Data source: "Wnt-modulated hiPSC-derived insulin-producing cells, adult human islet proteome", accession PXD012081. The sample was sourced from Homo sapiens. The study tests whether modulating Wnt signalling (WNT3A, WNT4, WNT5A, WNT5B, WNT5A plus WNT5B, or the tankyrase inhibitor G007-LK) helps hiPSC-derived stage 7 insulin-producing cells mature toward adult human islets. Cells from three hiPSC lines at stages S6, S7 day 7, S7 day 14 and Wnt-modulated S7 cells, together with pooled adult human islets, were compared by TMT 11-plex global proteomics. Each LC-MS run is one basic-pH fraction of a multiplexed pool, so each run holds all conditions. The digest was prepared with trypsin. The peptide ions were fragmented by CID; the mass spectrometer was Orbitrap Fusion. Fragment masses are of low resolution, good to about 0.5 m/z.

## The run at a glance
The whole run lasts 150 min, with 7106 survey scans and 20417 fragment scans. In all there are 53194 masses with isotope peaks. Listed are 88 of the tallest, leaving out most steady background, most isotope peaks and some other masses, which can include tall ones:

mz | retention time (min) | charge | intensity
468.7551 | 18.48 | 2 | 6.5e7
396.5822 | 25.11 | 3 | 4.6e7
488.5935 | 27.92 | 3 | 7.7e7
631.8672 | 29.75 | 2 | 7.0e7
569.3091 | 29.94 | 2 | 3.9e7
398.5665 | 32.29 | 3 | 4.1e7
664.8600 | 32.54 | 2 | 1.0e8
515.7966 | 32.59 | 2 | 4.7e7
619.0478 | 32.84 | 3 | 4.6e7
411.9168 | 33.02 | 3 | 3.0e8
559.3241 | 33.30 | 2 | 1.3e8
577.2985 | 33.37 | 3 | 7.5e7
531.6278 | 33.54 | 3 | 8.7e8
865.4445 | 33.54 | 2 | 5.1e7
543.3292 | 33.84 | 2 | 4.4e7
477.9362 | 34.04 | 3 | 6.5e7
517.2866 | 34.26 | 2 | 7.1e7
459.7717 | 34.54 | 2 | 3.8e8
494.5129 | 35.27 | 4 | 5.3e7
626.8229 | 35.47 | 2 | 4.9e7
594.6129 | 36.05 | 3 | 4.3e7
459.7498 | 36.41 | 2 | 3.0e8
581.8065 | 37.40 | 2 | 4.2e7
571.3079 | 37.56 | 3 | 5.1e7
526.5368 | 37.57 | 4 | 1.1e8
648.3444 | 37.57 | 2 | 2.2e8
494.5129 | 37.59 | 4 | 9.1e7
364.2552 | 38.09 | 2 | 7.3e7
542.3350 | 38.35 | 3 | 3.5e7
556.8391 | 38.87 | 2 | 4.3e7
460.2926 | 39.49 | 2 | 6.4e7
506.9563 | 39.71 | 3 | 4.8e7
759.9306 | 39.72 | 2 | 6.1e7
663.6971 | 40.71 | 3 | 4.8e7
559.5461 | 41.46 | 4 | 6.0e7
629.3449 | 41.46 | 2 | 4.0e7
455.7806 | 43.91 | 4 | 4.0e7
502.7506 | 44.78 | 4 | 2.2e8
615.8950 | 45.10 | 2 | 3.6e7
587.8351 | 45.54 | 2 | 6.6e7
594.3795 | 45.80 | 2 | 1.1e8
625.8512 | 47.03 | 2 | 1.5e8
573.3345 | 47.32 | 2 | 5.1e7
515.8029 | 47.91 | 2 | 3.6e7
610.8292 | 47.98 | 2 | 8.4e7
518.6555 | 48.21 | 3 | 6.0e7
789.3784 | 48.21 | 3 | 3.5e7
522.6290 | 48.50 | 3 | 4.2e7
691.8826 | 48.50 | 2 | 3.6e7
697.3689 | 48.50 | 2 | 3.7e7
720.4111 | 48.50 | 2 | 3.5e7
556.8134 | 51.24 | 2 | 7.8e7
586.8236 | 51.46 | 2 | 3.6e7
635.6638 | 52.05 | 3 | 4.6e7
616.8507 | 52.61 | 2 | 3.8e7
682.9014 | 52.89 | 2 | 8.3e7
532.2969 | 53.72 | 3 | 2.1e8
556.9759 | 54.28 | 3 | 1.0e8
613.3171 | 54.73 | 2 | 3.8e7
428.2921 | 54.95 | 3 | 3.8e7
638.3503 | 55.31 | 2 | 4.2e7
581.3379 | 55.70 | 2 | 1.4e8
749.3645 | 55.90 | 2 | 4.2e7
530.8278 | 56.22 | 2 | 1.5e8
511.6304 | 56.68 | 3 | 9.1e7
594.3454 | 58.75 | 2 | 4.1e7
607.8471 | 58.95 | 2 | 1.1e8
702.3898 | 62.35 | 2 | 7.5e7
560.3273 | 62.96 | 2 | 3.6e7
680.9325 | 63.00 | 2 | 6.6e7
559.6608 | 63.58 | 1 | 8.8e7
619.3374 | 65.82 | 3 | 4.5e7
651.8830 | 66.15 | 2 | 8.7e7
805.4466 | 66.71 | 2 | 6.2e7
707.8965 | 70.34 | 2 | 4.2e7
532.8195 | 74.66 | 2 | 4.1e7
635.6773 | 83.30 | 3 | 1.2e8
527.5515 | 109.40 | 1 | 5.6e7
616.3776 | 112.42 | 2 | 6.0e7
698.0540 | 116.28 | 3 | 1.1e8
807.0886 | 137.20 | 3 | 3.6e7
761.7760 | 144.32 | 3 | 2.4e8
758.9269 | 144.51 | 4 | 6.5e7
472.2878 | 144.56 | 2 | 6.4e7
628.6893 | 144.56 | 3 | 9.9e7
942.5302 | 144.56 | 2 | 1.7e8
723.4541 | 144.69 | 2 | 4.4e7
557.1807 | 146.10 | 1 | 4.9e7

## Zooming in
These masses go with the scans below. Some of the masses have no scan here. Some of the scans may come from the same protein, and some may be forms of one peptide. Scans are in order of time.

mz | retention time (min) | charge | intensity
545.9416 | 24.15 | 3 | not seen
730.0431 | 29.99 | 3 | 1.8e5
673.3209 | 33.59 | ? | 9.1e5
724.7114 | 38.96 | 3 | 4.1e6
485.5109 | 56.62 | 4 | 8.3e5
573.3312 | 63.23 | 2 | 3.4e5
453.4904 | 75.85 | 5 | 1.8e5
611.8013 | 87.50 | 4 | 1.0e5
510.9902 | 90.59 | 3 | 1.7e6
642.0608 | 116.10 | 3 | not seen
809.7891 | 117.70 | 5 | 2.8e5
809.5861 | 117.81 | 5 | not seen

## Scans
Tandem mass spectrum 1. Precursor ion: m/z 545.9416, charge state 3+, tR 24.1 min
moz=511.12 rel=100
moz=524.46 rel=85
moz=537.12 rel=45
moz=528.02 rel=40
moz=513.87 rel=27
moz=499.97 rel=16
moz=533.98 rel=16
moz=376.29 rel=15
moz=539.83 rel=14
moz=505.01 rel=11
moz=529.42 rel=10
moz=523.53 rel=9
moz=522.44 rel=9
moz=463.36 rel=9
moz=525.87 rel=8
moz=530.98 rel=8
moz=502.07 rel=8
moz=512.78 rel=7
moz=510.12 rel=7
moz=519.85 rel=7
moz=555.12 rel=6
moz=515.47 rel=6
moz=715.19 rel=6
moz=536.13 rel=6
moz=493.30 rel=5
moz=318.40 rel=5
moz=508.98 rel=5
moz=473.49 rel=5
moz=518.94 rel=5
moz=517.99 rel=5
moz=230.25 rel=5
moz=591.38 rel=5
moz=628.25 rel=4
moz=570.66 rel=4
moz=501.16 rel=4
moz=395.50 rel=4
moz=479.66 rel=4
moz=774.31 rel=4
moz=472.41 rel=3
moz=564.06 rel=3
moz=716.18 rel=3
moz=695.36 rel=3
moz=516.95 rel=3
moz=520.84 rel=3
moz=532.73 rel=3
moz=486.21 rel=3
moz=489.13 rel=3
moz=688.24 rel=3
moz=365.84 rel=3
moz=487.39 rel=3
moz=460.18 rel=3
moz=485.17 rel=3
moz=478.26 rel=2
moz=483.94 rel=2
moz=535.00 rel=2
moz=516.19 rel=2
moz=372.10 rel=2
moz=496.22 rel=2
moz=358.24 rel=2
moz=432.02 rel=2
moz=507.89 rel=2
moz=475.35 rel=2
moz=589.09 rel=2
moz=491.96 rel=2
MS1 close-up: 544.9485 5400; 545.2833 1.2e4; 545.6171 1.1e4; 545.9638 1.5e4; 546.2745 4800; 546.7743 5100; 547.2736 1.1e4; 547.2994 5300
Candidate: no confident match

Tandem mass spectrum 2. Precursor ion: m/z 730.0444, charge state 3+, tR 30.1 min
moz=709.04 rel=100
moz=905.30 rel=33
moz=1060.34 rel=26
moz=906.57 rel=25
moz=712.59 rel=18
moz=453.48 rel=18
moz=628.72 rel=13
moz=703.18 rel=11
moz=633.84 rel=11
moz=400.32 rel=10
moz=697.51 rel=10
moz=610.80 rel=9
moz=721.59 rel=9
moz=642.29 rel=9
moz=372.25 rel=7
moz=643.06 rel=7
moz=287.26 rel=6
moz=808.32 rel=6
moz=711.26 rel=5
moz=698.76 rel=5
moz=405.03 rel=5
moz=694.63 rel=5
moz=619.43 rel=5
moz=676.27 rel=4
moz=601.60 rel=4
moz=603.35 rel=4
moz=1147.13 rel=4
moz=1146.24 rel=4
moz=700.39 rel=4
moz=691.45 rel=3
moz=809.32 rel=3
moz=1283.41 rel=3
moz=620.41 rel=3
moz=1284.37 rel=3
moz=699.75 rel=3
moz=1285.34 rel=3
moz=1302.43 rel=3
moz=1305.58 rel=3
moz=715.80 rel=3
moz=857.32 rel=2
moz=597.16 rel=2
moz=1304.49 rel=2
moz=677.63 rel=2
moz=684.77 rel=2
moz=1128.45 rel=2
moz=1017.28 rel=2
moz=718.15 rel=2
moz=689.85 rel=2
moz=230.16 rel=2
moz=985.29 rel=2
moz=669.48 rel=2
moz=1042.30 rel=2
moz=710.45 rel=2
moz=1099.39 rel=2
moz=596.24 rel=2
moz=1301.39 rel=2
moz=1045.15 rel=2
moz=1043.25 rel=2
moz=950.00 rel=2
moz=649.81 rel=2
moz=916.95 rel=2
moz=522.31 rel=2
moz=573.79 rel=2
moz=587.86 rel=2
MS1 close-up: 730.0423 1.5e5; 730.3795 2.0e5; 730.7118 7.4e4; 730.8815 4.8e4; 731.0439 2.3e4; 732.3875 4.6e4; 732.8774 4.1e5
Candidate: [TMT6plex]-QNM[Oxidation]GPSGQTHPPPQTLPR, 0.90
Protein: RNA-binding protein 12 (RBM12, Q9NTZ6)
Interpreted peaks:
- y8, 905.30
- y8^2, 453.48
- y17^3, 610.80
- b10^2, 642.29
- y7, 808.32
- y6, 711.26
- b4, 676.27
- b9, 1146.24
- y7 isotope, 809.32
- b10, 1283.41
- b10 isotope, 1284.37
- y5-NH3, 597.16
- b9-H2O, 1128.45
- y9, 1042.30

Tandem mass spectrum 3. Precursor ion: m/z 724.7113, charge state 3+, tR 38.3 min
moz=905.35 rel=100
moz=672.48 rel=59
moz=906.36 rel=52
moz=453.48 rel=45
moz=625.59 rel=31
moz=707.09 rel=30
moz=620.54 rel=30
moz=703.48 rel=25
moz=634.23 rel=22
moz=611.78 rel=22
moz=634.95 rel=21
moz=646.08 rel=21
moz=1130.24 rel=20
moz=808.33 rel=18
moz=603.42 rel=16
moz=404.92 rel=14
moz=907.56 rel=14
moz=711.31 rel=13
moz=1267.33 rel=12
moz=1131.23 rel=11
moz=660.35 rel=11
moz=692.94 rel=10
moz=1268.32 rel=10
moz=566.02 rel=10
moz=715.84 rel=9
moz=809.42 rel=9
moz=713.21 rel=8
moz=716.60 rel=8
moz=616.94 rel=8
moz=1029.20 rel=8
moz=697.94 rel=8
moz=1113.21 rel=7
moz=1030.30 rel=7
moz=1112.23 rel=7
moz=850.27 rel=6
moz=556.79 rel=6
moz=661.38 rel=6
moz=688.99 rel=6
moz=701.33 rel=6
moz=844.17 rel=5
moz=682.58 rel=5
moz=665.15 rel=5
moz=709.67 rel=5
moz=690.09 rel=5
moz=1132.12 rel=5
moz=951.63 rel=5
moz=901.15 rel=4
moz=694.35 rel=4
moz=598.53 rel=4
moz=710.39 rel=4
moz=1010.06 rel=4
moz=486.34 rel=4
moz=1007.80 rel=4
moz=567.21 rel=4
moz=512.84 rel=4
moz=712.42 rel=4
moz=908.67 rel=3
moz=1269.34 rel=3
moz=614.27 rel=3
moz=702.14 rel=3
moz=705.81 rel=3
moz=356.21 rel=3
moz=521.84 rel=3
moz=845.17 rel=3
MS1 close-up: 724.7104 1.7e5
Against scan 2, the neutral mass is about 16.00 Da lighter. Shared peaks include that scan's y6, y7, y8 and y8^2. Shifted by that mass, divided by the ion's charge: scan 2's b4 to 660.35, b9 to 1130.24, b10 to 1267.33, b10^2 to 634.23.
Candidate: [TMT6plex]-QNMGPSGQTHPPPQTLPR, 0.99
Protein: RNA-binding protein 12 (RBM12, Q9NTZ6)
Interpreted peaks:
- y8, 905.35
- y8 isotope, 906.36
- y8^2, 453.48
- b10-H2O^2 or b10-NH3^2, 625.59
- b10^2, 634.23
- b9, 1130.24
- y7, 808.33
- b3, 603.42
- y7^2, 404.92
- y6, 711.31
- b10, 1267.33
- b9 isotope, 1131.23
- b4, 660.35
- b10 isotope, 1268.32
- b9^2, 566.02
- y7 isotope, 809.42
- b8, 1029.20
- b4 isotope, 661.38
- b7, 901.15
- y6-NH3, 694.35
- y4, 486.34
- y6 isotope, 712.42
- y5, 614.27
- y6^2, 356.21
- y9^2, 521.84

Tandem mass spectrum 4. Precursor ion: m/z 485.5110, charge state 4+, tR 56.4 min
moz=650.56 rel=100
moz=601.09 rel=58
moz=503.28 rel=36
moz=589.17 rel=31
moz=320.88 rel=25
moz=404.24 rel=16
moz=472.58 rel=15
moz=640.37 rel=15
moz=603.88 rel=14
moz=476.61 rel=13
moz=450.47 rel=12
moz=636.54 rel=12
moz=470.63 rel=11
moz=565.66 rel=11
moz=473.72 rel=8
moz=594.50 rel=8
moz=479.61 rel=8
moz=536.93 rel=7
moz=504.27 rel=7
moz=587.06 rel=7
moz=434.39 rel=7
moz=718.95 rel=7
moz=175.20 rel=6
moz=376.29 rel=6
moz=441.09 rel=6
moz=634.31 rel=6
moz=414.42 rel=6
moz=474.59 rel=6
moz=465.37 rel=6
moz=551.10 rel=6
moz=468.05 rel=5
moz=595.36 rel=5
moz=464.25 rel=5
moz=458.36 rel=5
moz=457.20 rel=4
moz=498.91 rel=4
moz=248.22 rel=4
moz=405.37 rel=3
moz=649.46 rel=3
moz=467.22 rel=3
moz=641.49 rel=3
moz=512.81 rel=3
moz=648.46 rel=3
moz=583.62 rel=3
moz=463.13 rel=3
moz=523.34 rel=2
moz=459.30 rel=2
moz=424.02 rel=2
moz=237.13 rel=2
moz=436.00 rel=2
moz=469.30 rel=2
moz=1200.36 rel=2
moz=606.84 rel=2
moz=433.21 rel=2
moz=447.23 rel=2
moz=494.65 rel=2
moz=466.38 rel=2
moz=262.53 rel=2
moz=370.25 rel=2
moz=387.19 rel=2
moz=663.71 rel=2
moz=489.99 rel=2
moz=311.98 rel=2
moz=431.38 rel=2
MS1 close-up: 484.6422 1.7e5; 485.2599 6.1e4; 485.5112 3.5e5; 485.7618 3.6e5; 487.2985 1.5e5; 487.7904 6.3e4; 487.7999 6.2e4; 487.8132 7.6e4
Candidate: [TMT6plex]-IDRLTDEGAVHVNDR, 0.99
Protein: Protein transport protein Sec24B (SEC24B, O95487)
Interpreted peaks:
- b10^2, 650.56
- b9^2, 601.09
- y4, 503.28
- b14^3, 589.17
- y5^2, 320.88
- y3, 404.24
- b6^2, 472.58
- y5, 640.37
- b8^2, 565.66
- b7^2, 536.93
- y4 isotope, 504.27
- y8^2, 434.39
- b11^2, 718.95
- y1, 175.20
- b2, 458.36
- y9^2, 498.91
- y3 isotope, 405.37
- y5 isotope, 641.49

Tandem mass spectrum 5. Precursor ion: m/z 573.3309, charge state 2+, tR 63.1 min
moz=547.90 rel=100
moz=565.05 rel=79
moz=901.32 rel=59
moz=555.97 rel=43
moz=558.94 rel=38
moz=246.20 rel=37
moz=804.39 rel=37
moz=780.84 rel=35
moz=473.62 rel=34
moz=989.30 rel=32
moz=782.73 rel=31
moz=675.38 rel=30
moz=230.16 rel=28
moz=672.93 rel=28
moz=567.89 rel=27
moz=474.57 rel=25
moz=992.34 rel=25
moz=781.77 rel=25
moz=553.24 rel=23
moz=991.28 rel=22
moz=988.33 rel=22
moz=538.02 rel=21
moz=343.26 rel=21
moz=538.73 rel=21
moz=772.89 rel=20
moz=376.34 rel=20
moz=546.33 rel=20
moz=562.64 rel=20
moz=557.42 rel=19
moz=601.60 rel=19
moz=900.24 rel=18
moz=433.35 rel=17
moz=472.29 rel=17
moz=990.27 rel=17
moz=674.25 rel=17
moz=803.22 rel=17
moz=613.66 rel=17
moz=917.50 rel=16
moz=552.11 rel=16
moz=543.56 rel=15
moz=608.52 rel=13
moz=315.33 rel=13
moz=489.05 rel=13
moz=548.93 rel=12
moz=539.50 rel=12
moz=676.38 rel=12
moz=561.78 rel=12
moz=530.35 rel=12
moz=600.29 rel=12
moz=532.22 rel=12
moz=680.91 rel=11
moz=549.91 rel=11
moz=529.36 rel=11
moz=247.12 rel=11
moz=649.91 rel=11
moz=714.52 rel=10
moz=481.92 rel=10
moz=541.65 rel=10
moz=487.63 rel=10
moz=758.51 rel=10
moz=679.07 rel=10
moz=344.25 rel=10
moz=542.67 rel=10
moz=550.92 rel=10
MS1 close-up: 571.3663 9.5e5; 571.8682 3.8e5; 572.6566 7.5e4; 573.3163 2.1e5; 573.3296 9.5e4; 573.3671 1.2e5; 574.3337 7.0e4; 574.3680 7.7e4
Candidate: [TMT6plex]-IMLSPEAR, 0.95
Protein: NAD kinase (NADK, O95544)
Interpreted peaks:
- y2, 246.20
- b1, 343.26
- y4, 472.29
- b4, 674.25
- a1, 315.33

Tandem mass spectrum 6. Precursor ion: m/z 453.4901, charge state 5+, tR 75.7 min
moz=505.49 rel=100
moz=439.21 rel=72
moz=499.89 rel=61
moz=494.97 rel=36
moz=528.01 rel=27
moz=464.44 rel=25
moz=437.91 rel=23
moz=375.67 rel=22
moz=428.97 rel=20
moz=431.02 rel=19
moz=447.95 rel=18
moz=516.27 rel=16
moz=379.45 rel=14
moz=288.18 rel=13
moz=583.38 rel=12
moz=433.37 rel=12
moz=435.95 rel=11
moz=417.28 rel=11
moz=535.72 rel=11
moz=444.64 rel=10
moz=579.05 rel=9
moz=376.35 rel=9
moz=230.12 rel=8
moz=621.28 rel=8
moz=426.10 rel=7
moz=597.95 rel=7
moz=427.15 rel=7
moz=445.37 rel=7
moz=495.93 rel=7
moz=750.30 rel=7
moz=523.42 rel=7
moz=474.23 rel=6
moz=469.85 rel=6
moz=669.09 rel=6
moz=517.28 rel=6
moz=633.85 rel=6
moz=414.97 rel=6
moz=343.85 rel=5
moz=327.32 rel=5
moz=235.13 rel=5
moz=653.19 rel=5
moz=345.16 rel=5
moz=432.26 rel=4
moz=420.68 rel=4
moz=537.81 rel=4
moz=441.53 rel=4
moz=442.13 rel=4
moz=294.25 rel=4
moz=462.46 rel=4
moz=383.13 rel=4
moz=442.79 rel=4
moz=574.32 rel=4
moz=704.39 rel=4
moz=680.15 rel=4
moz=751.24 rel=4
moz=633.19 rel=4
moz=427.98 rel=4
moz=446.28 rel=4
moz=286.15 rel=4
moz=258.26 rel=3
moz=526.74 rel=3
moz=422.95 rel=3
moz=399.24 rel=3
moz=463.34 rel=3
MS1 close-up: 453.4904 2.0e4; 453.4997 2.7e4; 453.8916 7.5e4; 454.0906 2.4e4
Candidate: [TMT6plex]-K[TMT6plex]VAVAAASK[TMT6plex]PHVEIR, 0.99
Protein: Cellular retinoic acid-binding protein 1 (CRABP1, P29762)
Interpreted peaks:
- b9^3, 505.49
- b6^2, 499.89
- b5^2, 464.44
- y6^2, 375.67
- b4^2, 428.97
- y4, 516.27
- b3^2, 379.45
- y2, 288.18
- y3, 417.28
- b7^2, 535.72
- b8^2, 579.05
- y4 isotope, 517.28

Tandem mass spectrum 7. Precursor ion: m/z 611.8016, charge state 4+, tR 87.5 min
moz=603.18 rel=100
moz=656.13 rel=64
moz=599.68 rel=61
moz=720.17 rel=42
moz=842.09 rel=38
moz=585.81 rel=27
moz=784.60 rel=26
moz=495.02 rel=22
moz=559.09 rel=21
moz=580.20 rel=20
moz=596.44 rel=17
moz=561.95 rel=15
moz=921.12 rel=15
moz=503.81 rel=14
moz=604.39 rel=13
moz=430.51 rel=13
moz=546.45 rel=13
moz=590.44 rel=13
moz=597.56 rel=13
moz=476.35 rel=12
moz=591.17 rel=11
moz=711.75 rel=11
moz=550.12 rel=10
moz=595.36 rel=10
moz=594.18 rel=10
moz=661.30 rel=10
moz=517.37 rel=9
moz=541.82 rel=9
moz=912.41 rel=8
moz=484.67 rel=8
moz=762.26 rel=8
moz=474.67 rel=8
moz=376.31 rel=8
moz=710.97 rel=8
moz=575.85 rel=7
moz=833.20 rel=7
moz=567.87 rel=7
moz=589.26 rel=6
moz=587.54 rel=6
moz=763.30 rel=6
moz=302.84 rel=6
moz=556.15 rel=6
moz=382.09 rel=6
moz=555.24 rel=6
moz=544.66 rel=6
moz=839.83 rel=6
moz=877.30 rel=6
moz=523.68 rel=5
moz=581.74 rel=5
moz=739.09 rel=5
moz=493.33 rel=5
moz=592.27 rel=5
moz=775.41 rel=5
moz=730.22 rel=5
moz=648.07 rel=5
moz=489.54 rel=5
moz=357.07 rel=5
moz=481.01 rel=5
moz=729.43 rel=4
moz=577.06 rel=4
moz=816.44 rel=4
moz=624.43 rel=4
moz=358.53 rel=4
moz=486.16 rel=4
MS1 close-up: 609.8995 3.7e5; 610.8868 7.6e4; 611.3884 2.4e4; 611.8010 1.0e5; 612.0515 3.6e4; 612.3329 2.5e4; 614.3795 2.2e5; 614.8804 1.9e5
Candidate: [TMT6plex]-VFQGTDEQLNDLYHN[Deamidated]HQR, 0.50 / [TMT6plex]-VFQGTDEQLNDLYHNHQ[Deamidated]R, 0.35 / [TMT6plex]-VFQGTDEQLN[Deamidated]DLYHNHQR, 0.05
The peaks do not settle the modification site.
Protein: DNA repair protein RAD50 (RAD50, Q92878)
Interpreted peaks (top candidate):
- y10^2, 656.13
- y9^2, 599.68
- y11^2, 720.17
- y13^2, 842.09
- y12^2, 784.60
- y15^2, 921.12
- y9-H2O^2, 590.44
- b2, 476.35
- b4, 661.30
- b5, 762.26
- y4, 555.24
- b9^2, 624.43

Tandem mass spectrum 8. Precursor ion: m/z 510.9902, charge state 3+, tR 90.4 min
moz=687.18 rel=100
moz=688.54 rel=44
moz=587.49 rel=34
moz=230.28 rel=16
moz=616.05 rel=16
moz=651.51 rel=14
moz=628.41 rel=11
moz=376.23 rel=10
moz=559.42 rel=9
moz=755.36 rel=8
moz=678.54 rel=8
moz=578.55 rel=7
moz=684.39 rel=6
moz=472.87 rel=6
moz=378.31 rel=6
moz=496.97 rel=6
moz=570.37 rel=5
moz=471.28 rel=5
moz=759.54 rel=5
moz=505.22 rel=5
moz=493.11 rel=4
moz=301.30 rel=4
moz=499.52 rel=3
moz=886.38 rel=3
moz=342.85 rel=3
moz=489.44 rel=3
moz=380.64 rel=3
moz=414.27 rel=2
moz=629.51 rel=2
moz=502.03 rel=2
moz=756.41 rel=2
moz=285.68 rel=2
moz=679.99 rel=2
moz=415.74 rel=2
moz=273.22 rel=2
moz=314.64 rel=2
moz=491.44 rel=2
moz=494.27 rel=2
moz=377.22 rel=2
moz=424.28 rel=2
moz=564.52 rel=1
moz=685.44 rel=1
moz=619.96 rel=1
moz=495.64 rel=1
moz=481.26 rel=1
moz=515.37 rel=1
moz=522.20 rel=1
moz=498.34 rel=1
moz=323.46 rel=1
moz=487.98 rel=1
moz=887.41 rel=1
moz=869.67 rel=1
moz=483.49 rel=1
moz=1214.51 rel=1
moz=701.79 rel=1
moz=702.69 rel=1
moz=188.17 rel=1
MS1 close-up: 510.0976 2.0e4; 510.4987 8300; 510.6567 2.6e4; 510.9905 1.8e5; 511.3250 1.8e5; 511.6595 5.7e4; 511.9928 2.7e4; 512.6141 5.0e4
Candidate: [TMT6plex]-ALGVNAMLRK[TMT6plex], 0.99
Protein: Cellular retinoic acid-binding protein 1 (CRABP1, P29762)
Interpreted peaks:
- y9^2, 616.05
- y3-NH3, 628.41
- y1, 376.23
- y8^2, 559.42
- b6, 755.36
- b9^2, 578.55
- b5, 684.39
- b6^2, 378.31
- b4, 570.37
- b3, 471.28
- y4-NH3, 759.54
- parent-H2O^3, 505.22
- b1, 301.30
- b7, 886.38
- b5^2, 342.85
- b2, 414.27
- y3-NH3 isotope, 629.51
- b6 isotope, 756.41
- y1 isotope, 377.22
- b5 isotope, 685.44
- b7 isotope, 887.41

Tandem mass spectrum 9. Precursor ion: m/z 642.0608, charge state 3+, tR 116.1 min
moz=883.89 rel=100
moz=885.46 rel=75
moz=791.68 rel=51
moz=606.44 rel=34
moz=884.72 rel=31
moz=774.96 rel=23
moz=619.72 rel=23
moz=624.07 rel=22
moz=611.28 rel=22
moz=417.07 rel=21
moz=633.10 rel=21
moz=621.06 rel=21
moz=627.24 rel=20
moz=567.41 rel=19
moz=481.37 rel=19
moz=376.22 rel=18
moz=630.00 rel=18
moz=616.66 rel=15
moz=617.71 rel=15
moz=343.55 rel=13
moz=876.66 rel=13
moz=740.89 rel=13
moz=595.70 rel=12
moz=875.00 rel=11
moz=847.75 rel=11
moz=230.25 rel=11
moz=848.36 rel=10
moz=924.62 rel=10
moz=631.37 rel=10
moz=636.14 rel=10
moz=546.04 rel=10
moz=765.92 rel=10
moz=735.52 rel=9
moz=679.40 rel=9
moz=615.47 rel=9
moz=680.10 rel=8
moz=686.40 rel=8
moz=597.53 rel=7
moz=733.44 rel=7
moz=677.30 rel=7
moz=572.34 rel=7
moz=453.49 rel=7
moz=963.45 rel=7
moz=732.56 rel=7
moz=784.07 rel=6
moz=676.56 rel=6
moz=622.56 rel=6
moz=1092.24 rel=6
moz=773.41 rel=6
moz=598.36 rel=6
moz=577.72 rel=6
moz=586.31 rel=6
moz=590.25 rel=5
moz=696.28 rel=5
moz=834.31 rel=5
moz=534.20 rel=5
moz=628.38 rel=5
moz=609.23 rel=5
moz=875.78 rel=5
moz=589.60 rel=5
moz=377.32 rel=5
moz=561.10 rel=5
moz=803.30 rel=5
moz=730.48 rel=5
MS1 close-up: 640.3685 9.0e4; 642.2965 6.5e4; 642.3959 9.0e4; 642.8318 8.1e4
Candidate: [TMT6plex]-ITQYVEEVK[TMT6plex]K[TMT6plex], 0.99
Protein: Syntaxin-2 (STX2, P32856)
Interpreted peaks:
- y9^2, 791.68
- b9^2, 774.96
- y3^2, 417.07
- y4^2, 481.37
- y1, 376.22
- y8^2, 740.89
- y6^2, 595.70
- parent-H2O^3, 636.14
- y5^2, 546.04
- b9-H2O^2, 765.92
- b4, 735.52
- y2, 733.44
- b3, 572.34
- b6, 963.45
- b5, 834.31
- y1 isotope, 377.32

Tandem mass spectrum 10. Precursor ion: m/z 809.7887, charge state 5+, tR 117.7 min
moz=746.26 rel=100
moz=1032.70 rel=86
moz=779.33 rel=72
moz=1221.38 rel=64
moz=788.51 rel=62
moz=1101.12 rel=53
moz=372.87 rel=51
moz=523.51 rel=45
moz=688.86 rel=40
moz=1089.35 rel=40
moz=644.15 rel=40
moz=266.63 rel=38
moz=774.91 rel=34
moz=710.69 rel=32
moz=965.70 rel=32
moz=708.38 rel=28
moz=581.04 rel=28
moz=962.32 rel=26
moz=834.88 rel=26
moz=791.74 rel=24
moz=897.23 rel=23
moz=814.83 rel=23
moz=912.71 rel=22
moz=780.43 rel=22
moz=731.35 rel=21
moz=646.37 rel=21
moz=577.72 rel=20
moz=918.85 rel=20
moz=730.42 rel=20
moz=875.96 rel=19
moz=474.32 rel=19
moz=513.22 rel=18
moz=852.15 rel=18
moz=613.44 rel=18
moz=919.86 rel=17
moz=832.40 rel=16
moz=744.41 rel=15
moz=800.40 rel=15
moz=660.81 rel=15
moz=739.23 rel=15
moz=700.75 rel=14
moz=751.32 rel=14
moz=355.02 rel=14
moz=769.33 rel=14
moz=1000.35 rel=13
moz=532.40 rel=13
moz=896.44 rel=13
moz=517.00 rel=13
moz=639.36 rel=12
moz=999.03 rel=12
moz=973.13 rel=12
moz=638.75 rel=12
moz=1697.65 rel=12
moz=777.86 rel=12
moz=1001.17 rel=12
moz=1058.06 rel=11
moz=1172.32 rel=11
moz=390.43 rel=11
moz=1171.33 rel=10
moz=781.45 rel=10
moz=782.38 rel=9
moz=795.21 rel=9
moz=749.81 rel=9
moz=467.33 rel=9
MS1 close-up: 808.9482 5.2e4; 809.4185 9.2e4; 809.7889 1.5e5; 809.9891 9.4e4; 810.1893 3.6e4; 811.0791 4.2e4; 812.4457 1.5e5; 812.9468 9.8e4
Candidate: [TMT6plex]-MLPHAPGVQMQAIPEDAVHEDSGDEDGEDPDK[TMT6plex]R as its M+1 isotope, 0.98
Protein: Histone deacetylase 2 (HDAC2, Q92769)
Interpreted peaks:
- b12^2, 746.26
- b8, 1032.70
- b5, 779.33
- y20^2, 1221.38
- b29^3, 1101.12
- y4^2, 372.87
- y7^2, 523.51
- y28^3, 1089.35
- y2^2, 266.63
- y12^2, 774.91
- b11^2, 710.69
- y15^2, 965.70
- b4, 708.38
- b9^2 or y8^2, 581.04
- y24^3 or b25^3, 962.32
- b5 isotope, 780.43
- y11^2, 731.35
- b10^2, 646.37
- y22^3, 875.96
- b2, 474.32
- y21^3, 852.15
- y13^2, 832.40
- y4, 744.41
- y18^3, 739.23
- y17^3, 700.75
- b4^2, 355.02
- y2, 532.40
- b8^2, 517.00
- b16^2, 973.13
- b18^2, 1058.06
- y19^2, 1172.32
- b5^2, 390.43
- b7^2, 467.33

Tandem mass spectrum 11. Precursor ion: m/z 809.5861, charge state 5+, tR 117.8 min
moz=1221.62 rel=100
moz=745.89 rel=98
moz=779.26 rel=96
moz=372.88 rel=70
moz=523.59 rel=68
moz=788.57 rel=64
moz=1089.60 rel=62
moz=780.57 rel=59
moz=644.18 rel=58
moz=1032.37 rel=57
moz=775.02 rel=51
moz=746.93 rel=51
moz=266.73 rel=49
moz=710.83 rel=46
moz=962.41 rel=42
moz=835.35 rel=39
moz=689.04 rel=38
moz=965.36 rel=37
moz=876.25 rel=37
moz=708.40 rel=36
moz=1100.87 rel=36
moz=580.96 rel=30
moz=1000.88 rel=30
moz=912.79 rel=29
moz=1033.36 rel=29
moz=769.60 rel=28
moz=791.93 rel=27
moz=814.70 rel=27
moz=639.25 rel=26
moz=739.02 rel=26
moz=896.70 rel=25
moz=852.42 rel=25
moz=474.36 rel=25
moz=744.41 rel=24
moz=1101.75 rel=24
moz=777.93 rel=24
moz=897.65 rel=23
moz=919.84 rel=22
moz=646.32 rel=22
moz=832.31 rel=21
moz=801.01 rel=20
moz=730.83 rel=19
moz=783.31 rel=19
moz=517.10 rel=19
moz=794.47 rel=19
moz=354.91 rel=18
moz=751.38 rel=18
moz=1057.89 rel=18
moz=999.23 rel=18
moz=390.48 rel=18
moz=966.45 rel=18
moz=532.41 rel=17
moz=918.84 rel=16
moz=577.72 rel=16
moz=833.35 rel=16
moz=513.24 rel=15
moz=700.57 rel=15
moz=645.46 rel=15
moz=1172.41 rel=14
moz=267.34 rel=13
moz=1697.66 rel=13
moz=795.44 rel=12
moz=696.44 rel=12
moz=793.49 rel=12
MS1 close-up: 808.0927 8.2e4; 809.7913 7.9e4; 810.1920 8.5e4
Candidate: [TMT6plex]-MLPHAPGVQMQAIPEDAVHEDSGDEDGEDPDK[TMT6plex]R, 0.99
Protein: Histone deacetylase 2 (HDAC2, Q92769)
Interpreted peaks:
- b12^2, 745.89
- b5, 779.26
- y4^2, 372.88
- b8, 1032.37
- y12^2, 775.02
- y2^2, 266.73
- b11^2, 710.83
- y24^3 or b25^3, 962.41
- y15^2, 965.36
- b6, 876.25
- b4, 708.40
- b29^3, 1100.87
- b9^2 or y8^2, 580.96
- b8 isotope, 1033.36
- y18^3, 739.02
- y14^2, 896.70
- b2, 474.36
- y4, 744.41
- b10^2, 646.32
- y13^2, 832.31
- b20^3, 794.47
- b4^2, 354.91
- b19^3 or a5, 751.38
- b18^2, 1057.89
- b5^2, 390.48
- y2, 532.41
- y17^3, 700.57
- y19^2, 1172.41

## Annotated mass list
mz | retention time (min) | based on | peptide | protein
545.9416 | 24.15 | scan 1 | unassigned | -
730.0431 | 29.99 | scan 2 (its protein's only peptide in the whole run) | [TMT6plex]-QNM[Oxidation]GPSGQTHPPPQTLPR | RBM12 (rests on one peptide)
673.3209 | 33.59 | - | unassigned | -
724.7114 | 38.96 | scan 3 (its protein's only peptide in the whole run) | [TMT6plex]-QNMGPSGQTHPPPQTLPR | RBM12 (rests on one peptide)
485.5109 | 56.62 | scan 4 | [TMT6plex]-IDRLTDEGAVHVNDR | SEC24B
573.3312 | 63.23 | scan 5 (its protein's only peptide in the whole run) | [TMT6plex]-IMLSPEAR | NADK (rests on one peptide)
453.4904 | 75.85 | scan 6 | [TMT6plex]-K[TMT6plex]VAVAAASK[TMT6plex]PHVEIR | CRABP1
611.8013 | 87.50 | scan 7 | [TMT6plex]-VFQGTDEQLNDLYHN[Deamidated]HQR (site uncertain) | RAD50
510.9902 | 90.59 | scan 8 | [TMT6plex]-ALGVNAMLRK[TMT6plex] | CRABP1
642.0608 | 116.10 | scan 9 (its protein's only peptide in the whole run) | [TMT6plex]-ITQYVEEVK[TMT6plex]K[TMT6plex] | STX2 (rests on one peptide)
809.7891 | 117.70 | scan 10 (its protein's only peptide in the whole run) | [TMT6plex]-MLPHAPGVQMQAIPEDAVHEDSGDEDGEDPDK[TMT6plex]R as its M+1 isotope | HDAC2 (rests on one peptide)
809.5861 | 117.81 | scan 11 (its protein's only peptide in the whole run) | [TMT6plex]-MLPHAPGVQMQAIPEDAVHEDSGDEDGEDPDK[TMT6plex]R | HDAC2 (rests on one peptide)

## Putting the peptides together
- Scans 6 and 8: 2 peptides of Cellular retinoic acid-binding protein 1 (CRABP1, P29762). These scans cover residues 22-45 of its 137 residues.